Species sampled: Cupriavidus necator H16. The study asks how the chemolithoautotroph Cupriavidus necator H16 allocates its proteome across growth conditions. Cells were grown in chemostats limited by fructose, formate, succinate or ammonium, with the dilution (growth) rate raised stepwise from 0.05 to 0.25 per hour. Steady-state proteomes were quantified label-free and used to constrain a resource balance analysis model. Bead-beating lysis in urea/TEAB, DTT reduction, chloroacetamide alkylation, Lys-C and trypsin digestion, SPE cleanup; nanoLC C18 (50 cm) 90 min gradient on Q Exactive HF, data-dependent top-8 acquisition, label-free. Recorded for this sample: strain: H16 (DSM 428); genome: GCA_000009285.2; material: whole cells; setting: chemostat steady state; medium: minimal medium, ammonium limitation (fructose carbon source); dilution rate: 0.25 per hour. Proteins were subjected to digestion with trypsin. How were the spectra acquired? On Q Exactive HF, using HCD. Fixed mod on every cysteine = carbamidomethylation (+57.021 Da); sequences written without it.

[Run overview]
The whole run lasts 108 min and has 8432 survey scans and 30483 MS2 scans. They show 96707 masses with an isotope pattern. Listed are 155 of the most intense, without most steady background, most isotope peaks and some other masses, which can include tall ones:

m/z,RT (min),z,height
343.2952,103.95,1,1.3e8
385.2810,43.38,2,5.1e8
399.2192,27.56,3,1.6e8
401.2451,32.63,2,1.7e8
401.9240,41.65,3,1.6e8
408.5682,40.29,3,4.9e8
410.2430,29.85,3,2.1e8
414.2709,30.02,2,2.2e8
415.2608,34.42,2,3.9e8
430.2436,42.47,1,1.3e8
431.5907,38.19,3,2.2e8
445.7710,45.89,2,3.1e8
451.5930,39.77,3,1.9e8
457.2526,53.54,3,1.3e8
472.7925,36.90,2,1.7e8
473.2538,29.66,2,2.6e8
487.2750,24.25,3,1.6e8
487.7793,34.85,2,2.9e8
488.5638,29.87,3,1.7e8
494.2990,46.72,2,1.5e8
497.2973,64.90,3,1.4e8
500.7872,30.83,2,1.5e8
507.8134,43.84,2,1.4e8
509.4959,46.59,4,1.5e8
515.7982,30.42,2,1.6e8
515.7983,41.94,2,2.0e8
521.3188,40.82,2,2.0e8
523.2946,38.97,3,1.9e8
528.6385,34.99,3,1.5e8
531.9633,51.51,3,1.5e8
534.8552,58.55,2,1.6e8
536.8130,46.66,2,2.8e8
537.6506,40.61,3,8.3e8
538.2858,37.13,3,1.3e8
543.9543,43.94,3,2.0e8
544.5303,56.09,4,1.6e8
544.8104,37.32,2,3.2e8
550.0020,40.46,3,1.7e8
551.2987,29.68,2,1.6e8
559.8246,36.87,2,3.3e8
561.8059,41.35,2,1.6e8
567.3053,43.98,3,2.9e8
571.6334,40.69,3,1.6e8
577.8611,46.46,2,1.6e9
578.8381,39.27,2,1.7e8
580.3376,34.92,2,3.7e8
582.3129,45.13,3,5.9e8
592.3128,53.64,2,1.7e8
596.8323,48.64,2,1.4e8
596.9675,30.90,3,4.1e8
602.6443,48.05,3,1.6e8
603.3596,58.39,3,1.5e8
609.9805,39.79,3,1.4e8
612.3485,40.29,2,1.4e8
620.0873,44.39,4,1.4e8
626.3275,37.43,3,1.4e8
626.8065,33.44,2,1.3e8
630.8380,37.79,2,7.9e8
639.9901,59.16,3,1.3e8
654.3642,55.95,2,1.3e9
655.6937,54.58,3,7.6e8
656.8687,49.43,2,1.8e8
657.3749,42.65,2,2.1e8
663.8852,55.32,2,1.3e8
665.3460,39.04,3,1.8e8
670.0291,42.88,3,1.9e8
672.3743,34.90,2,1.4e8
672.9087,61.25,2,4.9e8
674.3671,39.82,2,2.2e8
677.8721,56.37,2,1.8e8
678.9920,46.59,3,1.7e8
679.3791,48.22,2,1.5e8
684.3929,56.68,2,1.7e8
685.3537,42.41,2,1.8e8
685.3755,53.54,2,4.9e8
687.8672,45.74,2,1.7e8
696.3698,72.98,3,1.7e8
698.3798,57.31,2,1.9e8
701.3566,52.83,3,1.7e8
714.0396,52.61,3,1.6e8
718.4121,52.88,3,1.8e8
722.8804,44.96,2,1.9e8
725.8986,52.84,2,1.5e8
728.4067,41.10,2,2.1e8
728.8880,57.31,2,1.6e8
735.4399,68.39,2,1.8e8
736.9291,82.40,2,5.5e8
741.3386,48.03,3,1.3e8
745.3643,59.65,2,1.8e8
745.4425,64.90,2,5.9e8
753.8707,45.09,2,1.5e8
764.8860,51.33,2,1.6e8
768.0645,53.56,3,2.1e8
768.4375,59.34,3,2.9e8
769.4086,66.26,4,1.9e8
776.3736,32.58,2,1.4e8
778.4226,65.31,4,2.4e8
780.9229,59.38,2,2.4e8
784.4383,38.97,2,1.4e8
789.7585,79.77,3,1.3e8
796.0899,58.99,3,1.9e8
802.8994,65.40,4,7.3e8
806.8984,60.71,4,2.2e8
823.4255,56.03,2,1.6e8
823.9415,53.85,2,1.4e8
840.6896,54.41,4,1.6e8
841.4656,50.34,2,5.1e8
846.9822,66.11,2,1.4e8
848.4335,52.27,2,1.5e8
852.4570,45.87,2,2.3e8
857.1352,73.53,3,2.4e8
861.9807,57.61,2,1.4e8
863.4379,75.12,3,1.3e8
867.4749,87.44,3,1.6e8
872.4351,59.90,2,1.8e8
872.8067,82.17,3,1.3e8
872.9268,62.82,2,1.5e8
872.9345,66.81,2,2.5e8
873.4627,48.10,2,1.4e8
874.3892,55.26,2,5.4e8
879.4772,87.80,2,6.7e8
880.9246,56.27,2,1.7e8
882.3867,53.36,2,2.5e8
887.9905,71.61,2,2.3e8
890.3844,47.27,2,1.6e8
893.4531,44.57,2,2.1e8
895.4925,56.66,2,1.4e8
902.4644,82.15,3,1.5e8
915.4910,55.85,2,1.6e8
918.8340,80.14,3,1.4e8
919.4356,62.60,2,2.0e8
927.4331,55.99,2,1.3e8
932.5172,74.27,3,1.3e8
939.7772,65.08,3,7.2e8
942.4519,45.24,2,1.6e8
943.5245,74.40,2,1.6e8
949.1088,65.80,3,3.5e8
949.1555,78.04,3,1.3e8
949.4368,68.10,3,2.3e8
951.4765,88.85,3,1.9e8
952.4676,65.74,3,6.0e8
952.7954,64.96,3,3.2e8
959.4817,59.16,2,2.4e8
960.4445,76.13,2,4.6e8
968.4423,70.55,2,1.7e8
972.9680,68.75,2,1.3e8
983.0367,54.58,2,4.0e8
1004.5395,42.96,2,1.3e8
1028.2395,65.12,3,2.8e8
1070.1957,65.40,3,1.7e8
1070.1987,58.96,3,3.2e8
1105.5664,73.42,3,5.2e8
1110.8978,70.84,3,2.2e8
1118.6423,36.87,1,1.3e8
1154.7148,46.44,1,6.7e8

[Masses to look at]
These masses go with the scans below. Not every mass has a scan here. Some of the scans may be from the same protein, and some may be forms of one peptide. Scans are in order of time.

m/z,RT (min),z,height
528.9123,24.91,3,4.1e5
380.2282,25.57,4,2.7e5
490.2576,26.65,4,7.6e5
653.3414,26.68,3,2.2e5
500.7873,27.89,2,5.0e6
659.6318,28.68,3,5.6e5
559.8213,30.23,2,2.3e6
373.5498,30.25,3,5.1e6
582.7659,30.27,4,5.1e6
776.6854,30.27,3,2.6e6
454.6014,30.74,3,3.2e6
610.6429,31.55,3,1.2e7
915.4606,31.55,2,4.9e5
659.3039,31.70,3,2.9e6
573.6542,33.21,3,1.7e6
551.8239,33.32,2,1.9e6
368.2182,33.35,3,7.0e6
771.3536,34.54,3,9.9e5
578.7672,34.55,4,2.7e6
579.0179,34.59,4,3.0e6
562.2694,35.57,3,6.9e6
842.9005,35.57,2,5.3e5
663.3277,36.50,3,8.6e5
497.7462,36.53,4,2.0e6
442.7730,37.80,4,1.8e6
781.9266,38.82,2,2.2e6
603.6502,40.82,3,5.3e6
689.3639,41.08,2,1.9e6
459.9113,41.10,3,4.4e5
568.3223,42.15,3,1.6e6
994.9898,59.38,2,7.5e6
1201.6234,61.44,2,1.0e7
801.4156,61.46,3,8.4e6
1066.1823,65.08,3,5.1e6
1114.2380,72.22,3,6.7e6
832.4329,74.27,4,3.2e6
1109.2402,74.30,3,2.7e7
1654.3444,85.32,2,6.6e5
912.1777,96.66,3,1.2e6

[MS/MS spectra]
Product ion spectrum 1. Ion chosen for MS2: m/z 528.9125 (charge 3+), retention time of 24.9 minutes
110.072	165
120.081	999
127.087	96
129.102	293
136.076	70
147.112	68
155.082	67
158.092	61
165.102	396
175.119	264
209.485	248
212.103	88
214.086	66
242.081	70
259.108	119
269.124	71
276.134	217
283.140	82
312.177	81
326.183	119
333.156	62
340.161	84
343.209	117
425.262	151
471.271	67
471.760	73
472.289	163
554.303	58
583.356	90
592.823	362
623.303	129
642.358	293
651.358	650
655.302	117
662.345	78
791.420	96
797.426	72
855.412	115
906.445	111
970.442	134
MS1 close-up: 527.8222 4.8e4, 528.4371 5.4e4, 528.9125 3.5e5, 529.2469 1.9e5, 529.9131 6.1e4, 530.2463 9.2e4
Peaks accounted for: no assignments
Leading candidate: unassigned

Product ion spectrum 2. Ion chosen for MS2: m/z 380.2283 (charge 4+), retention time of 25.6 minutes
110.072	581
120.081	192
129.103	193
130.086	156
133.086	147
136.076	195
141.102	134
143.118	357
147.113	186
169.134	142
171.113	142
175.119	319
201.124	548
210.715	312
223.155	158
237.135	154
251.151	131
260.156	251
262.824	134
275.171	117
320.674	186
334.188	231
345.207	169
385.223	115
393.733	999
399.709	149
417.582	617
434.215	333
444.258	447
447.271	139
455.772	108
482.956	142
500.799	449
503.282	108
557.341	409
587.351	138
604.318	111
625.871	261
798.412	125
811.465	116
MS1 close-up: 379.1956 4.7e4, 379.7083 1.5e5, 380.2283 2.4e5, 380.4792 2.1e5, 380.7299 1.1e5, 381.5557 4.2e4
Peaks accounted for: 175.119 y1, 345.207 y6^2, 393.733 y7^2, 262.824 y7^3, 444.258 y8^2, 500.799 y9^2, 557.341 y10^2, 625.871 y11^2, 417.582 y11^3, 482.956 y13^3, 385.223 y7-NH3^2, 141.102 a2, 201.124 int. TV, 223.155 int. HI-CO, 237.135 int. VH, 251.151 int. HI, 334.188 int. PVH, 447.271 int. PVHI, 110.072 Imm-H
Leading candidate: APVHILTPSATVRR [99%]
Protein: Malic enzyme (NAD-binding) (maeA, Q0K6Z3)
Further peaks fit a co-eluting peptide: YRNIGISAHIDAGK (4+), giving 147.113 y1, 275.171 y3, 434.215 b3, 503.282 y5, 604.318 b5, 798.412 y8

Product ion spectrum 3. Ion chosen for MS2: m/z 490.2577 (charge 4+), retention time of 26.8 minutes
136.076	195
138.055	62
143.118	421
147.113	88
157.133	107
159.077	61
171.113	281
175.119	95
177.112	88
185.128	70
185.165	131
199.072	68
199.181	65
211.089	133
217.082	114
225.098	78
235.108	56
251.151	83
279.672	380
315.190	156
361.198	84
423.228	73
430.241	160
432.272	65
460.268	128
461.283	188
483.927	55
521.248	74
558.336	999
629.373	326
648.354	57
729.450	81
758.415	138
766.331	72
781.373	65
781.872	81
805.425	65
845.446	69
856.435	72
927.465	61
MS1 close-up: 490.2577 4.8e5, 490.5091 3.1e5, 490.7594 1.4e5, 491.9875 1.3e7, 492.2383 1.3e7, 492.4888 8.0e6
Peaks accounted for: 147.113 y1, 461.283 y4, 558.336 y5, 279.672 y5^2, 629.373 y6, 315.190 y6^2, 758.415 y7, 845.446 y8, 423.228 y8^2, 781.373 y15^2, 521.248 y15^3, 171.113 b2, 805.425 b8-NH3, 143.118 a2, 157.133 int. AL-CO, 159.077 int. SA, 185.128 int. AL, 199.072 int. SE-H2O, 217.082 int. SE, 225.098 int. SH, 781.872 y15^2 13C
Leading candidate: VALLSHSNFGSSEAPSARK [90%]
Protein: Malic enzyme (NAD-binding) (maeA, Q0K6Z3)

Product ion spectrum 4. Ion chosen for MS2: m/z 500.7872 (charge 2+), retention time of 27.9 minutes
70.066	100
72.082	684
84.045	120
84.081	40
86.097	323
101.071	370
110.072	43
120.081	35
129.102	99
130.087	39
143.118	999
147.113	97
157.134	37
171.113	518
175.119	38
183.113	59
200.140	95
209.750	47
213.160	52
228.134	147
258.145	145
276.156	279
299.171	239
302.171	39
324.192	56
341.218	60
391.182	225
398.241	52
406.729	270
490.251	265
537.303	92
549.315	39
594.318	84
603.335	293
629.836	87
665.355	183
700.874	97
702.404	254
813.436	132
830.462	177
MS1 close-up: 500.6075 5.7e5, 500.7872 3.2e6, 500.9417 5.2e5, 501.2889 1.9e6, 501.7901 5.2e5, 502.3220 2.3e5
Peaks accounted for: 147.113 y1, 276.156 y2, 391.182 y3, 490.251 y4, 603.335 y5, 302.171 y5^2, 702.404 y6, 830.462 y7, 171.113 b2, 299.171 b3, 398.241 b4, 129.102 y1-H2O, 130.087 y1-NH3, 258.145 y2-H2O, 813.436 y7-NH3, 406.729 y7-H2O^2, 143.118 a2, 200.140 int. VQ-CO, 213.160 int. VI, 228.134 int. VQ, 341.218 int. QVI, 72.082 Imm-V, 84.045 Imm-E-H2O, 84.081 Imm-K-NH3, 86.097 Imm-L/I, 101.071 Imm-Q
Leading candidate: AVQVIVDEK [99%]
Protein: Malic enzyme (NAD-binding) (maeA, Q0K6Z3)

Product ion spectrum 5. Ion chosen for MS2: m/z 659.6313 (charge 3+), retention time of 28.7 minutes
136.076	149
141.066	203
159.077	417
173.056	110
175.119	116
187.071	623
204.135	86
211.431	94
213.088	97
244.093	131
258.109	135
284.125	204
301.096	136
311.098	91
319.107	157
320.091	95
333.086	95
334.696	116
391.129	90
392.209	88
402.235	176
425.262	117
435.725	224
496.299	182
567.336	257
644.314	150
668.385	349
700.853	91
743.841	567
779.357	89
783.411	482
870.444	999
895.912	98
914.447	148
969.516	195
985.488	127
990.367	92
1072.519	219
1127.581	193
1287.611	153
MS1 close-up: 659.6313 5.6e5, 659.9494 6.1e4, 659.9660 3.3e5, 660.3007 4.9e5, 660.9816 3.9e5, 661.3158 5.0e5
Peaks accounted for: 175.119 y1, 425.262 y3, 496.299 y4, 567.336 y5, 668.385 y6, 334.696 y6^2, 783.411 y7, 392.209 y7^2, 870.444 y8, 435.725 y8^2, 969.516 y9, 1127.581 y11, 1287.611 y12, 644.314 y12^2, 700.853 y13^2, 895.912 y17^2, 187.071 b2, 258.109 b3, 990.367 b10-H2O, 159.077 a2, 173.056 int. DG, 244.093 int. ADG, 301.096 int. CGT-H2O, 319.107 int. CGT, 320.091 int. DGM[Oxidation], 391.129 int. ADGM[Oxidation]
Leading candidate: GEADGM[Oxidation]ICGTVSN[Deamidated]TAAHLR [99%]
Protein: Malic enzyme (NAD-binding) (maeA, Q0K6Z3)

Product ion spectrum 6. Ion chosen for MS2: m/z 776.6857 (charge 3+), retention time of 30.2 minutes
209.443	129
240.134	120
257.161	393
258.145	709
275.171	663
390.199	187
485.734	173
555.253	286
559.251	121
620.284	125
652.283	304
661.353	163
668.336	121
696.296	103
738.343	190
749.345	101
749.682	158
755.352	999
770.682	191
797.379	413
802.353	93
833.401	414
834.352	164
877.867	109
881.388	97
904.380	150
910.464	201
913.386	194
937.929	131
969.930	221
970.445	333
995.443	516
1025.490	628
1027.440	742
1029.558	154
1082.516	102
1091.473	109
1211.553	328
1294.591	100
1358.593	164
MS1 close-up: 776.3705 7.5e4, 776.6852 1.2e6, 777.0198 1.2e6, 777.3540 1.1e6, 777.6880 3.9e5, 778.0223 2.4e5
Peaks accounted for: 275.171 y2, 390.199 y3, 661.353 y6, 833.401 y8, 485.734 y9^2, 559.251 y10^2, 652.283 y12^2, 738.343 y20^3, 555.253 b5, 668.336 b6, 797.379 b7, 910.464 b8, 1025.490 b9, 1082.516 b10, 1211.553 b11, 1358.593 b12, 834.352 b15^2, 877.867 b16^2, 913.386 b17^2, 969.930 b18^2, 1027.440 b19^2, 1091.473 b20^2, 257.161 y2-H2O, 258.145 y2-NH3, 620.284 y12-CH4SO^2, 1294.591 b12-CH4SO, 904.380 b17-H2O^2, 755.352 precursor-CH4SO^3, 770.682 precursor-H2O^3
Leading candidate: DRAPDLEIDGEM[Oxidation]HGDSALDQK [99%]
Protein: Malic enzyme (NAD-binding) (maeA, Q0K6Z3)

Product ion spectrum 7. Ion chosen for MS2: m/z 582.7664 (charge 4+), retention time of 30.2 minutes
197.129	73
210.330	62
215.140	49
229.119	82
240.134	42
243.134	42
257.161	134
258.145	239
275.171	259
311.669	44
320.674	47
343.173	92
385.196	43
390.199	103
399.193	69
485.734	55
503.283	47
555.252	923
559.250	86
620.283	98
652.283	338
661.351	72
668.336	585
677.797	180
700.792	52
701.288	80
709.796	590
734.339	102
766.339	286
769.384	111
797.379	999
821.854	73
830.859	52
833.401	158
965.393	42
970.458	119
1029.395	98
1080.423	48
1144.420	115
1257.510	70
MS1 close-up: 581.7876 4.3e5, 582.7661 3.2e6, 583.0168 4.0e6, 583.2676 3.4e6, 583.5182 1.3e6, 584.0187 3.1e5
The same neutral mass as scan 6, in a different charge state and at about the same time. The peaks in common include that scan's b7, y2, y3, y6, y8, y9^2, y10^2 and y12^2.
Peaks accounted for: 275.171 y2, 390.199 y3, 503.283 y4, 661.351 y6, 833.401 y8, 970.458 y9, 485.734 y9^2, 559.250 y10^2, 652.283 y12^2, 709.796 y13^2, 766.339 y14^2, 830.859 y15^2, 343.173 b3, 555.252 b5, 668.336 b6, 797.379 b7, 399.193 b7^2, 257.161 y2-H2O, 258.145 y2-NH3, 620.283 y12-CH4SO^2, 677.797 y13-CH4SO^2, 700.792 y13-H2O^2, 701.288 y13-NH3^2, 734.339 y14-CH4SO^2, 821.854 y15-H2O^2, 769.384 a7, 215.140 int. LE-CO, 229.119 int. DL, 243.134 int. LE
Leading candidate: DRAPDLEIDGEM[Oxidation]HGDSALDQK [99%]
Protein: Malic enzyme (NAD-binding) (maeA, Q0K6Z3)

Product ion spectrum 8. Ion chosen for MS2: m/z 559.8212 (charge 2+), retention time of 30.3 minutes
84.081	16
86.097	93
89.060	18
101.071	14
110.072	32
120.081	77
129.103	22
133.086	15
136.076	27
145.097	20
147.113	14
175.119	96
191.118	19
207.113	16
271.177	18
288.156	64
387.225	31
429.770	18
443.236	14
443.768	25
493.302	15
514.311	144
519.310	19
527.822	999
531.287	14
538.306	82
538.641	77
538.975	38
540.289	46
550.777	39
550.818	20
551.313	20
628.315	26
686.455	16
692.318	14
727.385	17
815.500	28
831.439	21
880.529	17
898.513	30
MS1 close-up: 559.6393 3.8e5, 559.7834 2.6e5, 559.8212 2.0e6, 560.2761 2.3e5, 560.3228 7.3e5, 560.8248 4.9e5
Peaks accounted for: 175.119 y1, 686.455 y6, 815.500 y7, 831.439 b7, 271.177 y2-NH3, 880.529 b8-CH4SO, 527.822 precursor-CH4SO^2, 550.818 precursor-H2O^2, 551.313 precursor-NH3^2, 86.097 Imm-L/I
Leading candidate: M[Oxidation]RETLAILR [90%]
Protein: Malic enzyme (NAD-binding) (maeA, Q0K6Z3)

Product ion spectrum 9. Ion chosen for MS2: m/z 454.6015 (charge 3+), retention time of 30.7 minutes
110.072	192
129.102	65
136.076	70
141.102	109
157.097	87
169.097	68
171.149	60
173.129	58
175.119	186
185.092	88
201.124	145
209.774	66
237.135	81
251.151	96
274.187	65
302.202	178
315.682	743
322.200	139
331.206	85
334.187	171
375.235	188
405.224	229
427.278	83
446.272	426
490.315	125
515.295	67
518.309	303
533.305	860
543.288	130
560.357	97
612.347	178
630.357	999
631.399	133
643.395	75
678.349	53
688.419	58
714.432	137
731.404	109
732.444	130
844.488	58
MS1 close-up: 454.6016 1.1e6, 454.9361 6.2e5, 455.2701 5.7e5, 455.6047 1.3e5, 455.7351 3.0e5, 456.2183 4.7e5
Peaks accounted for: 175.119 y1, 274.187 y2, 375.235 y3, 446.272 y4, 533.305 y5, 630.357 y6, 315.682 y6^2, 731.404 y7, 844.488 y8, 169.097 b2, 405.224 b4, 518.309 b5, 631.399 b6, 732.444 b7, 515.295 y5-H2O, 612.347 y6-H2O, 714.432 b7-H2O, 141.102 a2, 490.315 a5, 157.097 int. PS-CO, 173.129 int. TV-CO, 185.092 int. PS, 201.124 int. TV, 237.135 int. VH, 251.151 int. HI, 334.187 int. PVH, 560.357 int. PVHIL, 110.072 Imm-H
Leading candidate: APVHILTPSATVR [99%]
Protein: Malic enzyme (NAD-binding) (maeA, Q0K6Z3)

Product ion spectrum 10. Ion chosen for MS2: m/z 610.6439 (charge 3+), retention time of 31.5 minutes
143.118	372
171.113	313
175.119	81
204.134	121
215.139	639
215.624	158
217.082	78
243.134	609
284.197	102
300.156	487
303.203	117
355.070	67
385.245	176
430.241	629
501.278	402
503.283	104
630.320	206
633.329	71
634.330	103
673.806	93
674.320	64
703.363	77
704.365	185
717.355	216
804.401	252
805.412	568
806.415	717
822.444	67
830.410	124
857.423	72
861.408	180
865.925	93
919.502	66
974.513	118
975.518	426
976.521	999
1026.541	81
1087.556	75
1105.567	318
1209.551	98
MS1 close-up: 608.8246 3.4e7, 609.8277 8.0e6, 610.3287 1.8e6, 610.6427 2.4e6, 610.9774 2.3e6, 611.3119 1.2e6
Against scan 3, the neutral mass is about 128.09 Da lighter. Shared peaks include scan 3's b2. Moved by the same mass, divided by the ion's charge: that scan's y5 to 430.241 (y4 here), y5^2 to 215.624 (y4^2 here), y6 to 501.278 (y5 here), y7 to 630.320 (y6 here), y8 to 717.355 (y7 here).
Peaks accounted for: 175.119 y1, 430.241 y4, 215.624 y4^2, 501.278 y5, 630.320 y6, 717.355 y7, 861.408 y9, 1209.551 y12, 673.806 y13^2, 830.410 y16^2, 865.925 y17^2, 171.113 b2, 284.197 b3, 822.444 b8, 1026.541 b10, 143.118 a2, 385.245 int. ALLS
Leading candidate: VALLSHSNFGSSEAPSAR [99%]
Protein: Malic enzyme (NAD-binding) (maeA, Q0K6Z3)

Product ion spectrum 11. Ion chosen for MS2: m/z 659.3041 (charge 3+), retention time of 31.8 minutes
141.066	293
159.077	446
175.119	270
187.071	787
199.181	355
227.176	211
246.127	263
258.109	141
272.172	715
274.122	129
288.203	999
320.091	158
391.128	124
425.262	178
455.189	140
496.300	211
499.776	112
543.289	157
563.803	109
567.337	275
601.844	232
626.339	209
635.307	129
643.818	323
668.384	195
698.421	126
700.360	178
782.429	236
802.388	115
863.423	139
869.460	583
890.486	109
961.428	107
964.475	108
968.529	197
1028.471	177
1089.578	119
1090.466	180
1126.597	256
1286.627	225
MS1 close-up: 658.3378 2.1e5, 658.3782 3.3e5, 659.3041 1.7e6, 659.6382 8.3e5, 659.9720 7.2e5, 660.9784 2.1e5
Relative to scan 5, this peptide measures about 0.98 Da lighter. The peaks in common include that scan's b2, b3, y1, y3, y4, y5 and y6. Moved by the same mass: that scan's y7 to 782.429, y8 to 869.460, y9 to 968.529, y11 to 1126.597, y12 to 1286.627.
Peaks accounted for: 175.119 y1, 288.203 y2, 425.262 y3, 496.300 y4, 567.337 y5, 668.384 y6, 782.429 y7, 869.460 y8, 968.529 y9, 1126.597 y11, 563.803 y11^2, 1286.627 y12, 643.818 y12^2, 700.360 y13^2, 802.388 y15^2, 187.071 b2, 258.109 b3, 635.307 y12-NH3^2, 159.077 a2, 246.127 int. IC-CO, 274.122 int. IC, 320.091 int. DGM[Oxidation], 391.128 int. ADGM[Oxidation]
Leading candidate: GEADGM[Oxidation]ICGTVSNTAAHLR [99%]
Protein: Malic enzyme (NAD-binding) (maeA, Q0K6Z3)

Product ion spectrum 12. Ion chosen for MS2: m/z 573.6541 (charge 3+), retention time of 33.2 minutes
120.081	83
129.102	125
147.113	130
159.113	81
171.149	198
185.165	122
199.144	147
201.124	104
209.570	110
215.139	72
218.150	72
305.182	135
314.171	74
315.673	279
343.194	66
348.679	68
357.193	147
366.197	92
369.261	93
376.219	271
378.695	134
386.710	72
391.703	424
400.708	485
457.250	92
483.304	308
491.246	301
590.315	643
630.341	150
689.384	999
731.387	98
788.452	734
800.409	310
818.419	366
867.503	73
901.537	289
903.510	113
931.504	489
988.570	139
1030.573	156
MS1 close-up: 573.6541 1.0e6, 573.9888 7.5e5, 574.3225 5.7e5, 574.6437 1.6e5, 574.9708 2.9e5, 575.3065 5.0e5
Peaks accounted for: 147.113 y1, 218.150 y2, 305.182 y3, 376.219 y4, 491.246 y5, 590.315 y6, 689.384 y7, 788.452 y8, 901.537 y9, 988.570 y10, 369.261 b3, 483.304 b4, 630.341 b5, 315.673 b5^2, 731.387 b6, 366.197 b6^2, 818.419 b7, 931.504 b8, 1030.573 b9, 129.102 y1-H2O, 201.124 y2-NH3, 357.193 b6-H2O^2, 800.409 b7-H2O, 400.708 b7-H2O^2, 867.503 b8-CH4SO, 457.250 b8-H2O^2, 903.510 a8, 171.149 int. VV-CO, 199.144 int. VV, 314.171 int. VVD
Leading candidate: RIVNM[Oxidation]TSLVVVDASAK [99%]
Protein: Malic enzyme (NAD-binding) (maeA, Q0K6Z3)

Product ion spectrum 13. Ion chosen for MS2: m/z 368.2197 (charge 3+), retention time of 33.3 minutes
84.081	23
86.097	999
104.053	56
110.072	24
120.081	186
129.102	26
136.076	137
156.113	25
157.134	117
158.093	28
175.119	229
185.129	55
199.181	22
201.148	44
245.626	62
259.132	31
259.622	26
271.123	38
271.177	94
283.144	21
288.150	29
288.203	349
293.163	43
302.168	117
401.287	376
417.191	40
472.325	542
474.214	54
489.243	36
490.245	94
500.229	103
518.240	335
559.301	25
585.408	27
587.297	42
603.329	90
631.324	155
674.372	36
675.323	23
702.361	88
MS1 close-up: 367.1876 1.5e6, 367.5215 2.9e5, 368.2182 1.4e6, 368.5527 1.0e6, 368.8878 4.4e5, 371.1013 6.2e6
Peaks accounted for: 175.119 y1, 288.203 y2, 401.287 y3, 201.148 y3^2, 472.325 y4, 585.408 y5, 288.150 b2, 417.191 b3, 518.240 b4, 259.622 b4^2, 631.324 b5, 702.361 b6, 158.093 y1-NH3, 271.177 y2-NH3, 271.123 b2-NH3, 500.229 b4-H2O, 490.245 a4, 603.329 a5, 157.134 int. LA-CO, 185.129 int. LA, 86.097 Imm-L/I, 104.053 Imm-M
Leading candidate: MRETLAILR [99%]
Protein: Malic enzyme (NAD-binding) (maeA, Q0K6Z3)

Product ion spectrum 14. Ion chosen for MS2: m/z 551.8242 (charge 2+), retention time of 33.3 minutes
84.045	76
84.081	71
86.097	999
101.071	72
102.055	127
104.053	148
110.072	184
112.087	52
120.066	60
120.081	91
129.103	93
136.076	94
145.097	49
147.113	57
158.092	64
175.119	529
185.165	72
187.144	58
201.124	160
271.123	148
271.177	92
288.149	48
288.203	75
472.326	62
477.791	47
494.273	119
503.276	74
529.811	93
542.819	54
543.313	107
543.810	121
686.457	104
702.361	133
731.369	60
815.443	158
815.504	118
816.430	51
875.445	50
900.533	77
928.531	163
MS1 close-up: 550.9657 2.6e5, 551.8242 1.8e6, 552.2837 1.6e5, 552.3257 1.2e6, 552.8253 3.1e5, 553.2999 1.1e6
Same neutral mass as scan 13, at another charge and at about the same time. Shared peaks include scan 13's b2, b6, y1, y2 and y4.
Peaks accounted for: 175.119 y1, 288.203 y2, 472.326 y4, 686.457 y6, 815.504 y7, 288.149 b2, 702.361 b6, 815.443 b7, 928.531 b8, 158.092 y1-NH3, 271.177 y2-NH3, 477.791 y8-NH3^2, 271.123 b2-NH3, 900.533 a8, 542.819 precursor-H2O^2, 543.313 precursor-NH3^2, 84.045 Imm-E-H2O, 86.097 Imm-L/I, 102.055 Imm-E, 104.053 Imm-M, 112.087 Imm-R-NH3
Leading candidate: MRETLAILR [99%]
Protein: Malic enzyme (NAD-binding) (maeA, Q0K6Z3)

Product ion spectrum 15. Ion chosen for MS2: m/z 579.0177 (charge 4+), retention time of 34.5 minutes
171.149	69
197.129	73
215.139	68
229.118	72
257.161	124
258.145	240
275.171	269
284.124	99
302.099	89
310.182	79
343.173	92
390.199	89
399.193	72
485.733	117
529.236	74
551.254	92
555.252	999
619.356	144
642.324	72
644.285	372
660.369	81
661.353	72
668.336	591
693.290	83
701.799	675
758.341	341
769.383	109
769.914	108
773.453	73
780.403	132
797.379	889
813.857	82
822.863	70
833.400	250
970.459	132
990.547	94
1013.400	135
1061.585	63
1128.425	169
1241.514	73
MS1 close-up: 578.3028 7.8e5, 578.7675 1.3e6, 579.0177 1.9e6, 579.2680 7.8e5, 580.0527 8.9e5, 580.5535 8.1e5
Peaks accounted for: 275.171 y2, 390.199 y3, 661.353 y6, 833.400 y8, 970.459 y9, 485.733 y9^2, 551.254 y10^2, 644.285 y12^2, 701.799 y13^2, 758.341 y14^2, 822.863 y15^2, 343.173 b3, 555.252 b5, 668.336 b6, 797.379 b7, 399.193 b7^2, 257.161 y2-H2O, 258.145 y2-NH3, 693.290 y13-NH3^2, 813.857 y15-H2O^2, 769.383 a7, 229.118 int. DL, 284.124 int. APD, 302.099 int. DGE
Leading candidate: DRAPDLEIDGEMHGDSALDQK at M+1 [99%]
Protein: Malic enzyme (NAD-binding) (maeA, Q0K6Z3)

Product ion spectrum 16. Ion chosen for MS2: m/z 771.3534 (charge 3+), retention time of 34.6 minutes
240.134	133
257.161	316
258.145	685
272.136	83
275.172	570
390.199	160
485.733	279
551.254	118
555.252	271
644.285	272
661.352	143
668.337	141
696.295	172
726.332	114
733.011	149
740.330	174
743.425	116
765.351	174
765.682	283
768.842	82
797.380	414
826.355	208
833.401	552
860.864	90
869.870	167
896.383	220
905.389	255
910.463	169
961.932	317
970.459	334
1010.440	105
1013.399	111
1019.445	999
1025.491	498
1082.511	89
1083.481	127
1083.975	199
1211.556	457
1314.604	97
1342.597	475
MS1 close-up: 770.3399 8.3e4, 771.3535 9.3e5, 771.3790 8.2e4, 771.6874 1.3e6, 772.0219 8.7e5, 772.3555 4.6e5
Compared with scan 6, this peptide measures about 16.00 Da lighter. Shared peaks include scan 6's b9, b10, b11, y2, y3, y6, y8 and y9^2. Moved by the same mass, divided by the ion's charge: that scan's b12 to 1342.597, b15^2 to 826.355, b16^2 to 869.870, b17^2 to 905.389, b18^2 to 961.932.
Peaks accounted for: 275.172 y2, 390.199 y3, 661.352 y6, 833.401 y8, 970.459 y9, 485.733 y9^2, 551.254 y10^2, 644.285 y12^2, 733.011 y20^3, 272.136 b2, 555.252 b5, 668.337 b6, 797.380 b7, 910.463 b8, 1025.491 b9, 1082.511 b10, 1211.556 b11, 1342.597 b12, 740.330 b13^2, 768.842 b14^2, 826.355 b15^2, 869.870 b16^2, 905.389 b17^2, 961.932 b18^2, 1019.445 b19^2, 1083.481 b20^2, 257.161 y2-H2O, 258.145 y2-NH3, 860.864 b16-H2O^2, 896.383 b17-H2O^2, 1010.440 b19-H2O^2, 1314.604 a12, 765.351 precursor-H2O^3, 765.682 precursor-NH3^3, 1083.975 b20^2 13C
Leading candidate: DRAPDLEIDGEMHGDSALDQK [99%]
Protein: Malic enzyme (NAD-binding) (maeA, Q0K6Z3)

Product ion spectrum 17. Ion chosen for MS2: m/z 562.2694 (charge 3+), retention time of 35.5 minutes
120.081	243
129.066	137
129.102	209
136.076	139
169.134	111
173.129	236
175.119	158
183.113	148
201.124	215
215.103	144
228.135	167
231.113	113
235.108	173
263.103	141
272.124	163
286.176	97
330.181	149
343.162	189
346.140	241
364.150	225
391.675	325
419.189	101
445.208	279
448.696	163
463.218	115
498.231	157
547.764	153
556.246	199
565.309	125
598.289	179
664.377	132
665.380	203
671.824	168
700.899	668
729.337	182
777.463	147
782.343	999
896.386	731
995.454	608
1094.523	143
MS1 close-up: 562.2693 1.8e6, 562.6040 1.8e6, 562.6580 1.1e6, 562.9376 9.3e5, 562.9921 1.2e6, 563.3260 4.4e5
Peaks accounted for: 175.119 y1, 419.189 y3, 556.246 y4, 782.343 y6, 391.675 y6^2, 896.386 y7, 448.696 y7^2, 995.454 y8, 498.231 y8^2, 1094.523 y9, 547.764 y9^2, 598.289 y10^2, 671.824 y11^2, 729.337 y12^2, 129.066 b2, 228.135 b3, 343.162 b4, 173.129 int. TV-CO, 183.113 int. TV-H2O, 201.124 int. TV, 215.103 int. VD, 235.108 int. DF-CO, 263.103 int. DF, 272.124 int. GVD, 346.140 int. DFT-H2O, 364.150 int. DFT, 463.218 int. VDFT, 120.081 Imm-F
Leading candidate: AGVDFTVVNPEHDER [99%]
Protein: Malic enzyme (NAD-binding) (maeA, Q0K6Z3)
Further peaks fit a co-eluting peptide: ATLAHAVLKPPTEAPVA (3+), giving 286.176 b3, 565.309 b6, 664.377 b7, 777.463 b8

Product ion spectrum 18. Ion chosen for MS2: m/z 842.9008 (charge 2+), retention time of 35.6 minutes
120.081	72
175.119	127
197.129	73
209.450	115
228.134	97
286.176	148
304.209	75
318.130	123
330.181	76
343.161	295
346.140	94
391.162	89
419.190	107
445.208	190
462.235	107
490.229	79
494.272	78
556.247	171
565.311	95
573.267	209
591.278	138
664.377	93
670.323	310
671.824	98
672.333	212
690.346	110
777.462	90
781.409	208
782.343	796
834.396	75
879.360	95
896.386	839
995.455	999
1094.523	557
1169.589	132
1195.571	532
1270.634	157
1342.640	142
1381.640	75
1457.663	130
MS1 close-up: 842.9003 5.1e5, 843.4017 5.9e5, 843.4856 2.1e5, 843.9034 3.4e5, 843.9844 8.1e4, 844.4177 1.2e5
Same neutral mass as scan 17, in a different charge state and at about the same time. Recurring here: scan 17's y1, y3, y4, y6, y7, y8, y9 and y11^2.
Peaks accounted for: 175.119 y1, 419.190 y3, 556.247 y4, 782.343 y6, 896.386 y7, 995.455 y8, 1094.523 y9, 1195.571 y10, 1342.640 y11, 671.824 y11^2, 1457.663 y12, 228.134 b3, 343.161 b4, 490.229 b5, 591.278 b6, 690.346 b7, 1381.640 b13, 879.360 y7-NH3, 573.267 b6-H2O, 672.333 b7-H2O, 462.235 a5, 120.081 Imm-F
Leading candidate: AGVDFTVVNPEHDER [99%]
Protein: Malic enzyme (NAD-binding) (maeA, Q0K6Z3)

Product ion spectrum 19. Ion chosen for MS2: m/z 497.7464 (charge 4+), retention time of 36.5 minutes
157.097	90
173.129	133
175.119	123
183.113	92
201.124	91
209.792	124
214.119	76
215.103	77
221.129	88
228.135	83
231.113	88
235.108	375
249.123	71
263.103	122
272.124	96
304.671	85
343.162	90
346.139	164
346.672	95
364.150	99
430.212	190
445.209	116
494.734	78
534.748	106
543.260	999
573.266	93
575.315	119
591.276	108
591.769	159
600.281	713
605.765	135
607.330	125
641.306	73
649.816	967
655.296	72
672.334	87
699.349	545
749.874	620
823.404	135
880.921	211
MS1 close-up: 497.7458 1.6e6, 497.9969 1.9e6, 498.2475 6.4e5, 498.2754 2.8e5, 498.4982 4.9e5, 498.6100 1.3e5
Compared with scan 18, this peptide measures about 303.17 Da heavier. The peaks in common include that scan's b3, b4, b6 and y1. Shifted by that mass, divided by the ion's charge: that scan's y11^2 to 823.404 (y13^2 here).
Peaks accounted for: 175.119 y1, 607.330 y4, 430.212 y6^2, 494.734 y7^2, 543.260 y8^2, 600.281 y9^2, 649.816 y10^2, 699.349 y11^2, 749.874 y12^2, 823.404 y13^2, 880.921 y14^2, 228.135 b3, 343.162 b4, 591.276 b6, 534.748 y8-NH3^2, 591.769 y9-NH3^2, 641.306 y10-NH3^2, 573.266 b6-H2O, 672.334 b7-H2O, 157.097 int. GV, 173.129 int. TV-CO, 183.113 int. TV-H2O, 201.124 int. TV, 214.119 int. VN, 215.103 int. VD, 221.129 int. FT-CO, 231.113 int. FT-H2O, 235.108 int. DF-CO, 249.123 int. FT, 263.103 int. DF, 272.124 int. GVD, 346.139 int. DFT-H2O, 364.150 int. DFT
Leading candidate: AGVDFTVVNPEHDERFR [99%]
Protein: Malic enzyme (NAD-binding) (maeA, Q0K6Z3)

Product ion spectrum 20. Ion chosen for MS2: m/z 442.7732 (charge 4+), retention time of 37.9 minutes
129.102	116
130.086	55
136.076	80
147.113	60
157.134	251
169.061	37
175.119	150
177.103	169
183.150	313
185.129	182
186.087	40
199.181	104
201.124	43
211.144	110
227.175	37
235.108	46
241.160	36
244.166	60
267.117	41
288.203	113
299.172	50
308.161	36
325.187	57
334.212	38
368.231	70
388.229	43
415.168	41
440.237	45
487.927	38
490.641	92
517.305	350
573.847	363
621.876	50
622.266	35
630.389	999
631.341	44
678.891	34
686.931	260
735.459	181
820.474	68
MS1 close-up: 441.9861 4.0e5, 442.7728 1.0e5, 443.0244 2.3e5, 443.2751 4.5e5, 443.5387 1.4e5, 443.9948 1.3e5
Peaks accounted for: 175.119 y1, 440.237 y3, 820.474 y7, 517.305 y9^2, 573.847 y10^2, 630.389 y11^2, 686.931 y12^2, 735.459 y13^2, 490.641 y13^3, 368.231 y13^4, 185.129 b2, 299.172 b3, 621.876 y11-NH3^2, 157.134 a2, 183.150 int. PI-CO, 186.087 int. AN, 199.181 int. IL-CO, 211.144 int. PI, 227.175 int. IL, 325.187 int. NPI
Leading candidate: LANPILIGRPAVLQHR [99%]
Protein: Malic enzyme (NAD-binding) (maeA, Q0K6Z3)

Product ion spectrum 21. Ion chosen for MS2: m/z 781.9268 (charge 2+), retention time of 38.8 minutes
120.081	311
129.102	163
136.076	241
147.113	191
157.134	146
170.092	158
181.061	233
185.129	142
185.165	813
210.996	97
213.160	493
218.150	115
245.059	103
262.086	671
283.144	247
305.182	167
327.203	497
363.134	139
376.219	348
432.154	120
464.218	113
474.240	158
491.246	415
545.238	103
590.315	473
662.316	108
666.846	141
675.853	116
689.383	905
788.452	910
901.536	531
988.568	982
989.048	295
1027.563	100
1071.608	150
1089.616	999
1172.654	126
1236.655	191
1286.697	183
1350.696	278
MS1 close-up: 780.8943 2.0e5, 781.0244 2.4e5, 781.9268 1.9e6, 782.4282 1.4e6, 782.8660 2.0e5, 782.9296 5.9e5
Against scan 12, the neutral mass is about 156.10 Da lighter. The peaks in common include scan 12's y3, y4, y5, y6, y7, y8, y9 and y10. Shifted by that mass: scan 12's b3 to 213.160 (b2 here), b4 to 327.203 (b3 here), b5 to 474.240 (b4 here), b7 to 662.316 (b6 here).
Peaks accounted for: 147.113 y1, 218.150 y2, 305.182 y3, 376.219 y4, 491.246 y5, 590.315 y6, 689.383 y7, 788.452 y8, 901.536 y9, 988.568 y10, 1089.616 y11, 1236.655 y12, 1350.696 y13, 675.853 y13^2, 213.160 b2, 327.203 b3, 474.240 b4, 662.316 b6, 129.102 y1-H2O, 1071.608 y11-H2O, 1172.654 y12-CH4SO, 1286.697 y13-CH4SO, 666.846 y13-H2O^2, 185.165 a2, 262.086 int. NM[Oxidation], 363.134 int. NM[Oxidation]T
Leading candidate: IVNM[Oxidation]TSLVVVDASAK [99%]
Protein: Malic enzyme (NAD-binding) (maeA, Q0K6Z3)

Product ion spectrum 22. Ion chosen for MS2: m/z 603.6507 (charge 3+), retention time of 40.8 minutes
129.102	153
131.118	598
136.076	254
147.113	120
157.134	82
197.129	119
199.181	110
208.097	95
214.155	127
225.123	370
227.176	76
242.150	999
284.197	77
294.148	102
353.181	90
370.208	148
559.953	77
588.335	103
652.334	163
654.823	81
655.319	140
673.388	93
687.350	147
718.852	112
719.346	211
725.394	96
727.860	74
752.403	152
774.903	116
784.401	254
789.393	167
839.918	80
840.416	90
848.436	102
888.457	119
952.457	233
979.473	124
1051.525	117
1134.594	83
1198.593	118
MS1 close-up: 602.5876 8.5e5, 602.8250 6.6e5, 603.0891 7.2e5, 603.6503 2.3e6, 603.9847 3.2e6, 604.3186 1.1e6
Peaks accounted for: 147.113 y1, 294.148 y2, 652.334 y6, 789.393 y7, 952.457 y8, 1051.525 y9, 1198.593 y10, 727.860 y12^2, 784.401 y13^2, 848.436 y14^2, 242.150 b2, 129.102 y1-H2O, 588.335 y6-CH4SO, 725.394 y7-CH4SO, 888.457 y8-CH4SO, 1134.594 y10-CH4SO, 654.823 y11-H2O^2, 655.319 y11-NH3^2, 718.852 y12-H2O^2, 719.346 y12-NH3^2, 752.403 y13-CH4SO^2, 839.918 y14-NH3^2, 225.123 b2-NH3, 214.155 a2, 370.208 int. QLQ, 136.076 Imm-Y, 840.416 y14-NH3^2 13C
Leading candidate: LQLQQFVYHSGTLM[Oxidation]K [99%]
Protein: Malic enzyme (NAD-binding) (maeA, Q0K6Z3)

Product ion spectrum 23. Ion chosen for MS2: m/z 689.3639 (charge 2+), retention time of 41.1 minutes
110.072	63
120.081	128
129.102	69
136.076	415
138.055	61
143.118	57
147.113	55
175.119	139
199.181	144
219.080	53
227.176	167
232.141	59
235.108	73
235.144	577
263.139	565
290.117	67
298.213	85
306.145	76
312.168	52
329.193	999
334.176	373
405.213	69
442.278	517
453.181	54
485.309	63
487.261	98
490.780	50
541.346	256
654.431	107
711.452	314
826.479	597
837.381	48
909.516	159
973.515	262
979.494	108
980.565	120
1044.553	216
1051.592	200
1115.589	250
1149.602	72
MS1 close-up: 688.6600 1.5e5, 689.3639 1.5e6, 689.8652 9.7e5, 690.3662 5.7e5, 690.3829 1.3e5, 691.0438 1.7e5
Peaks accounted for: 175.119 y1, 232.141 y2, 329.193 y3, 442.278 y4, 541.346 y5, 654.431 y6, 711.452 y7, 826.479 y8, 973.515 y9, 487.261 y9^2, 1044.553 y10, 1115.589 y11, 263.139 b2, 334.176 b3, 405.213 b4, 837.381 b8, 312.168 y3-NH3, 909.516 y9-CH4SO, 1051.592 y11-CH4SO, 235.144 a2, 219.080 int. AM[Oxidation], 235.108 int. YA, 290.117 int. AAM[Oxidation], 306.145 int. YAA, 453.181 int. YAAM[Oxidation], 136.076 Imm-Y
Leading candidate: VYAAM[Oxidation]N[Deamidated]GLVLPGR [99%]
Protein: Malic enzyme (NAD-binding) (maeA, Q0K6Z3)

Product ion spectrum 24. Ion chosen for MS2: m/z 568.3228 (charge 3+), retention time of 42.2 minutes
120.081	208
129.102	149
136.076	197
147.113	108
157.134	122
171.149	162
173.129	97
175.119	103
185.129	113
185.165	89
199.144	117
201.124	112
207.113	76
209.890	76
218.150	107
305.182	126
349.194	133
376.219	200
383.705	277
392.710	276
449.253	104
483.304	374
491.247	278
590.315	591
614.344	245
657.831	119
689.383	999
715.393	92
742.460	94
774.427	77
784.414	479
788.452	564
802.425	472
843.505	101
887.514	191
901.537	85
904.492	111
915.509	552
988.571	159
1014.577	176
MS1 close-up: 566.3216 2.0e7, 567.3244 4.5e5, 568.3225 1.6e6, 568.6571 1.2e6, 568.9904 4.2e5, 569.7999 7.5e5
Compared with scan 12, the neutral mass is about 15.99 Da lighter. Shared peaks include scan 12's y3, y4, y5, y6, y7, y8, y9 and y10. Shifted by that mass: that scan's b5 to 614.344, b6 to 715.393, b7 to 802.425, b8 to 915.509, b9 to 1014.577.
Peaks accounted for: 147.113 y1, 218.150 y2, 305.182 y3, 376.219 y4, 491.247 y5, 590.315 y6, 689.383 y7, 788.452 y8, 901.537 y9, 988.571 y10, 483.304 b4, 614.344 b5, 715.393 b6, 802.425 b7, 915.509 b8, 1014.577 b9, 129.102 y1-H2O, 201.124 y2-NH3, 349.194 b6-H2O^2, 784.414 b7-H2O, 392.710 b7-H2O^2, 449.253 b8-H2O^2, 774.427 a7, 887.514 a8, 171.149 int. VV-CO, 199.144 int. VV
Leading candidate: RIVNMTSLVVVDASAK [99%]
Protein: Malic enzyme (NAD-binding) (maeA, Q0K6Z3)

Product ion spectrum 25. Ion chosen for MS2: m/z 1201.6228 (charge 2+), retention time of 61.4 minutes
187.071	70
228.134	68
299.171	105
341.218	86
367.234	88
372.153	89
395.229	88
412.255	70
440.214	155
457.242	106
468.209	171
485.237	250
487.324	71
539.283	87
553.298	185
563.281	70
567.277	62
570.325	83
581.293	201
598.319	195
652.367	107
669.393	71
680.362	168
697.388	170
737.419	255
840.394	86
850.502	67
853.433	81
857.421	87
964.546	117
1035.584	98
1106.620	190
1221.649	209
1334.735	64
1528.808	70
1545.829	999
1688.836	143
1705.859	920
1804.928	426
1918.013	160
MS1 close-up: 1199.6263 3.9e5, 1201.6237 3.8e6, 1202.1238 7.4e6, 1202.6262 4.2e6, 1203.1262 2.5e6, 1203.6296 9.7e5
Peaks accounted for: 487.324 y4, 737.419 y6, 850.502 y7, 964.546 y8, 1035.584 y9, 1106.620 y10, 1221.649 y11, 1334.735 y12, 1545.829 y14, 1705.859 y15, 853.433 y15^2, 1804.928 y16, 1918.013 y17, 187.071 b2, 372.153 b4, 485.237 b5, 598.319 b6, 697.388 b7, 857.421 b8, 1528.808 y14-NH3, 1688.836 y15-NH3, 468.209 b5-NH3, 581.293 b6-NH3, 680.362 b7-NH3, 840.394 b8-NH3, 457.242 a5, 570.325 a6, 669.393 a7, 228.134 int. NL, 299.171 int. ANL, 341.218 int. NLL, 412.255 int. ANLL, 440.214 int. PNID
Leading candidate: GEANLLVCPNIDAANISYNLLK [99%]
Protein: Malic enzyme (NAD-binding) (maeA, Q0K6Z3)

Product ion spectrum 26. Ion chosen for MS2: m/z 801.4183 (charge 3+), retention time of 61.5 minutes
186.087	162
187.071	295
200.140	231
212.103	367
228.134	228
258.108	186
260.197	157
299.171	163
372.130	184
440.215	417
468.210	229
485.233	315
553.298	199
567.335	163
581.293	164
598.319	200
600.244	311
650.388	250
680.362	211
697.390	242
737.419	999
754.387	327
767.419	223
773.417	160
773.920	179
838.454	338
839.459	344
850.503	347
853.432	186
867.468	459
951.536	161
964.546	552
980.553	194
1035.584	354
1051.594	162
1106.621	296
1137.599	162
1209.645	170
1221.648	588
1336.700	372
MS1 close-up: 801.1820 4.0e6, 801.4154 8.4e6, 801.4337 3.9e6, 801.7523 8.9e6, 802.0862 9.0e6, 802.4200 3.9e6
Same neutral mass as scan 25, at another charge and at about the same time. Recurring here: scan 25's b7, y6, y7, y8, y9, y10, y11 and y15^2.
Peaks accounted for: 260.197 y2, 650.388 y5, 737.419 y6, 850.503 y7, 964.546 y8, 1035.584 y9, 1106.621 y10, 1221.648 y11, 773.417 y14^2, 853.432 y15^2, 187.071 b2, 258.108 b3, 485.233 b5, 598.319 b6, 697.390 b7, 468.210 b5-NH3, 581.293 b6-NH3, 680.362 b7-NH3, 186.087 int. AN, 200.140 int. NL-CO, 212.103 int. PN, 228.134 int. NL, 299.171 int. ANL, 440.215 int. PNID, 773.920 y14^2 13C
Leading candidate: GEANLLVCPNIDAANISYNLLK [99%]
Protein: Malic enzyme (NAD-binding) (maeA, Q0K6Z3)
Further peaks fit a co-eluting peptide: TNRPDAVILATGSEVGLAVGAADALAAEGVHVR (4+), giving 567.335 y5, 754.387 b7, 767.419 y7, 838.454 y8, 867.468 b8, 951.536 y9, 980.553 b9, 1051.594 b10, 1137.599 y11, 1336.700 y14

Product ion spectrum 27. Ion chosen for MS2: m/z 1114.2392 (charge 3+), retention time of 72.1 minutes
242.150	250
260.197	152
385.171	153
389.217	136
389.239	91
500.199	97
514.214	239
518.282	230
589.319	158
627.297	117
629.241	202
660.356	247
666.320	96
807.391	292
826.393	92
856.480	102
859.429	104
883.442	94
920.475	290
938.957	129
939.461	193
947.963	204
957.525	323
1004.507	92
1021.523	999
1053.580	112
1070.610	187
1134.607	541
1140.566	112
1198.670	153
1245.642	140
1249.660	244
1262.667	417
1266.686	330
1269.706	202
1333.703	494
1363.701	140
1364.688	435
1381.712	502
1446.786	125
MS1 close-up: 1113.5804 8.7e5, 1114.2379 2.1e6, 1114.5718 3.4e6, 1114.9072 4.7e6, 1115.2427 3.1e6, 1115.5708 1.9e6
Peaks accounted for: 260.197 y2, 389.239 y3, 518.282 y4, 589.319 y5, 660.356 y6, 807.391 y7, 920.475 y8, 1021.523 y9, 1134.607 y10, 1262.667 y11, 1333.703 y12, 1446.786 y13, 242.150 b2, 389.217 b3, 1053.580 b9, 1266.686 b11, 1381.712 b12, 883.442 b16^2, 947.963 b17^2, 1004.507 b18^2, 856.480 y8-CH4SO, 957.525 y9-CH4SO, 1070.610 y10-CH4SO, 1198.670 y11-CH4SO, 1245.642 y11-NH3, 1269.706 y12-CH4SO, 1249.660 b11-NH3, 1363.701 b12-H2O, 1364.688 b12-NH3, 938.957 b17-H2O^2, 385.171 int. PSAE, 514.214 int. PSAEE, 627.297 int. PSAEEL, 939.461 b17-H2O^2 13C
Leading candidate: QIFLVDTHVNVDPSAEELAQITLM[Oxidation]AAEELK [55%]; alternatively QIFLVDTHVNVDPTADELAQITLM[Oxidation]AAEELK [40%]
Protein: Malic enzyme (NAD-binding) (maeA, Q0K6Z3), if the peptide is right

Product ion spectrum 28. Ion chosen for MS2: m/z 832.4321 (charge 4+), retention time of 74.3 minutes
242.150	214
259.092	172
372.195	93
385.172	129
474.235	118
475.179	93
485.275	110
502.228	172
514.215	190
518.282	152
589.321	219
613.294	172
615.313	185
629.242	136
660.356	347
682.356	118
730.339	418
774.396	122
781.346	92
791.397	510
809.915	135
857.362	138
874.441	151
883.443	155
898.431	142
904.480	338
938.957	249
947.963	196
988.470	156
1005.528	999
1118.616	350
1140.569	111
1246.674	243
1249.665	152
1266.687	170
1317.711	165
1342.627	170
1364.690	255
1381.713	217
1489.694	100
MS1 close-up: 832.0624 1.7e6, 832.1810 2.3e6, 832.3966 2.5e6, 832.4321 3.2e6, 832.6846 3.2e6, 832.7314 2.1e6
Peaks accounted for: 518.282 y4, 589.321 y5, 660.356 y6, 791.397 y7, 904.480 y8, 1005.528 y9, 1118.616 y10, 1246.674 y11, 1317.711 y12, 242.150 b2, 1266.687 b11, 1381.713 b12, 883.443 b16^2, 947.963 b17^2, 372.195 b3-NH3, 485.275 b4-NH3, 1249.665 b11-NH3, 1364.690 b12-NH3, 682.356 b12-H2O^2, 774.396 b14-H2O^2, 809.915 b15-H2O^2, 874.441 b16-H2O^2, 938.957 b17-H2O^2, 259.092 int. EE, 385.172 int. PSAE, 514.215 int. PSAEE
Leading candidate: QIFLVDTHVNVDPSAEELAQITLMAAEELK at M+2 [45%]; alternatively QIFLVDTHVNVDPTADELAQITLMAAEELK at M+2 [40%]
Protein: Malic enzyme (NAD-binding) (maeA, Q0K6Z3), if the peptide is right

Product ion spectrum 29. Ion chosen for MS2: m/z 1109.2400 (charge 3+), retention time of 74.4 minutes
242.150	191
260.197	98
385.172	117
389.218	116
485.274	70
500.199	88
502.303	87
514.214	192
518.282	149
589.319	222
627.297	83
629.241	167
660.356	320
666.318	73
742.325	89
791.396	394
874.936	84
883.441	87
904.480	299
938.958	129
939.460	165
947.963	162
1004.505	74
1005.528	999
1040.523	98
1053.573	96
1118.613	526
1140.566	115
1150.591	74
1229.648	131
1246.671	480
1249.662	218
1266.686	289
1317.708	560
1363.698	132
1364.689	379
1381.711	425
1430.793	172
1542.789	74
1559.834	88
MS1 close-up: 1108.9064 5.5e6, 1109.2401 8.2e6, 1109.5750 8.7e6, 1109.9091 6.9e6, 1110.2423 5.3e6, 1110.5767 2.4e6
Peaks accounted for: 260.197 y2, 518.282 y4, 589.319 y5, 660.356 y6, 791.396 y7, 904.480 y8, 1005.528 y9, 1118.613 y10, 1246.671 y11, 1317.708 y12, 1430.793 y13, 1559.834 y14, 242.150 b2, 389.218 b3, 502.303 b4, 1053.573 b9, 1266.686 b11, 1381.711 b12, 883.441 b16^2, 947.963 b17^2, 1004.505 b18^2, 1229.648 y11-NH3, 485.274 b4-NH3, 1150.591 b10-NH3, 1249.662 b11-NH3, 1363.698 b12-H2O, 1364.689 b12-NH3, 874.936 b16-NH3^2, 938.958 b17-H2O^2, 385.172 int. PSAE, 514.214 int. PSAEE, 627.297 int. PSAEEL, 939.460 b17-H2O^2 13C
Leading candidate: QIFLVDTHVNVDPSAEELAQITLMAAEELK at M+1 [65%]; alternatively QIFLVDTHVNVDPTADELAQITLMAAEELK at M+1 [35%]
Protein: Malic enzyme (NAD-binding) (maeA, Q0K6Z3), if the peptide is right

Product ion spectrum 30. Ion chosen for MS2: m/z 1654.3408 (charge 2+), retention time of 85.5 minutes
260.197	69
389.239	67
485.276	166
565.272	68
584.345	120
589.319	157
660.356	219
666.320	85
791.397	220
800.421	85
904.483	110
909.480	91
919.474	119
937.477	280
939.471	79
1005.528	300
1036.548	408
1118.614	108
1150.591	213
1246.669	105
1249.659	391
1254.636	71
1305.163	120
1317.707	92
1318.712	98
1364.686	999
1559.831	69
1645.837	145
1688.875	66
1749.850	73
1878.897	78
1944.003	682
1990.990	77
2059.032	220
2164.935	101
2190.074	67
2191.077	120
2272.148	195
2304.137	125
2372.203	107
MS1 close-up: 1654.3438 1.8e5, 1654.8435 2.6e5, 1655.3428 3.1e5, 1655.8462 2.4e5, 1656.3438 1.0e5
Peaks accounted for: 260.197 y2, 389.239 y3, 589.319 y5, 660.356 y6, 791.397 y7, 904.483 y8, 1005.528 y9, 1118.614 y10, 1246.669 y11, 1317.707 y12, 1559.831 y14, 1688.875 y15, 1944.003 y18, 2059.032 y19, 2272.148 y21, 1254.636 y23^2, 1305.163 y24^2, 485.276 b4, 584.345 b5, 800.421 b7, 937.477 b8, 1036.548 b9, 1150.591 b10, 1249.659 b11, 1364.686 b12, 1990.990 b18, 2190.074 b20, 919.474 b8-H2O, 909.480 a8, 1645.837 precursor-NH3^2, 1318.712 y12 13C, 2191.077 b20 13C
Leading candidate: [Gln->pyro-Glu]-QIFLVDTHVNVDPSAEELAQITLMAAEELK [99%]
Protein: Malic enzyme (NAD-binding) (maeA, Q0K6Z3)

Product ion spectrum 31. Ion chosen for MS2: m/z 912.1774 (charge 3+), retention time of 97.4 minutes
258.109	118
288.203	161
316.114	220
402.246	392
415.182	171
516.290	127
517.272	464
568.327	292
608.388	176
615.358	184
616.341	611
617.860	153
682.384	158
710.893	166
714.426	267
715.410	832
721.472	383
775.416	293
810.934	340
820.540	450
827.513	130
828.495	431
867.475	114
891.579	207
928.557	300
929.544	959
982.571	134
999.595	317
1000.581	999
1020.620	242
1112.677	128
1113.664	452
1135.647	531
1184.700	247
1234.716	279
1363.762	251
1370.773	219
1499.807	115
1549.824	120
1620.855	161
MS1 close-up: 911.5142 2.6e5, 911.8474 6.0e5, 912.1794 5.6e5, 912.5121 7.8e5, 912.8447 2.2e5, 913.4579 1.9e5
Peaks accounted for: no assignments
Leading candidate: no reliable match

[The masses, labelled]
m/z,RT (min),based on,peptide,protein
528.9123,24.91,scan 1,unknown,-
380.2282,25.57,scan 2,APVHILTPSATVRR,maeA
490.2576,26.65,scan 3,VALLSHSNFGSSEAPSARK,maeA
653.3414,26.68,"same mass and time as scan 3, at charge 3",VALLSHSNFGSSEAPSARK,maeA
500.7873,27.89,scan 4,AVQVIVDEK,maeA
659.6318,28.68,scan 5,GEADGM[Oxidation]ICGTVSN[Deamidated]TAAHLR,maeA
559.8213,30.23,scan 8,M[Oxidation]RETLAILR,maeA
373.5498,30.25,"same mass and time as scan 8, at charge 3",M[Oxidation]RETLAILR,maeA
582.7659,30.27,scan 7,DRAPDLEIDGEM[Oxidation]HGDSALDQK,maeA
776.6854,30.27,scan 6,DRAPDLEIDGEM[Oxidation]HGDSALDQK,maeA
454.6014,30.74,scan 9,APVHILTPSATVR,maeA
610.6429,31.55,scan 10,VALLSHSNFGSSEAPSAR,maeA
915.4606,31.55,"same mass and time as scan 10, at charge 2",VALLSHSNFGSSEAPSAR,maeA
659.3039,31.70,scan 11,GEADGM[Oxidation]ICGTVSNTAAHLR,maeA
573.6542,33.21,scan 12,RIVNM[Oxidation]TSLVVVDASAK,maeA
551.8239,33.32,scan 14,MRETLAILR,maeA
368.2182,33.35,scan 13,MRETLAILR,maeA
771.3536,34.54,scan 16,DRAPDLEIDGEMHGDSALDQK,maeA
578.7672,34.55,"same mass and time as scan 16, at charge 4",DRAPDLEIDGEMHGDSALDQK,maeA
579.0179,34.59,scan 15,DRAPDLEIDGEMHGDSALDQK at M+1,maeA
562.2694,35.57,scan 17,AGVDFTVVNPEHDER,maeA
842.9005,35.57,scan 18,AGVDFTVVNPEHDER,maeA
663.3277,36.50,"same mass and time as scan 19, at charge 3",AGVDFTVVNPEHDERFR,maeA
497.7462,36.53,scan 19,AGVDFTVVNPEHDERFR,maeA
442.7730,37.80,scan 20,LANPILIGRPAVLQHR,maeA
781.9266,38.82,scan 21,IVNM[Oxidation]TSLVVVDASAK,maeA
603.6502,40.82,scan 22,LQLQQFVYHSGTLM[Oxidation]K,maeA
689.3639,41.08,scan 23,VYAAM[Oxidation]N[Deamidated]GLVLPGR,maeA
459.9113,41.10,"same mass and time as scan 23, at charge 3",VYAAM[Oxidation]N[Deamidated]GLVLPGR,maeA
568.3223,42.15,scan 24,RIVNMTSLVVVDASAK,maeA
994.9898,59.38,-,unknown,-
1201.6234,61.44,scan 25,GEANLLVCPNIDAANISYNLLK,maeA
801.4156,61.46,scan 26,GEANLLVCPNIDAANISYNLLK,maeA
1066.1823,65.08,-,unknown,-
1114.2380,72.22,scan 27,QIFLVDTHVNVDPSAEELAQITLM[Oxidation]AAEELK (uncertain),"maeA, if the peptide is right"
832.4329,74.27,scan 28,QIFLVDTHVNVDPSAEELAQITLMAAEELK at M+2 (only a guess),"maeA, if the peptide is right"
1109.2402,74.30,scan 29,QIFLVDTHVNVDPSAEELAQITLMAAEELK at M+1 (uncertain),"maeA, if the peptide is right"
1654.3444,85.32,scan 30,[Gln->pyro-Glu]-QIFLVDTHVNVDPSAEELAQITLMAAEELK,maeA
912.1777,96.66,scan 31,unknown,-

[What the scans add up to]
- Scans 2, 3, 4, 5, 6, 7, 8, 9, 10, 11, 12, 13, 14, 15, 16, 17, 18, 19, 20, 21, 22, 23, 24, 25, 26 and 30: 17 peptides of Malic enzyme (NAD-binding) (maeA, Q0K6Z3). These scans cover residues 433-447, 476-500, 510-526, 565-583, 595-637, 645-693, 706-727 and 745-773 of its 774 residues. Scans 27, 28 and 29 may belong here too.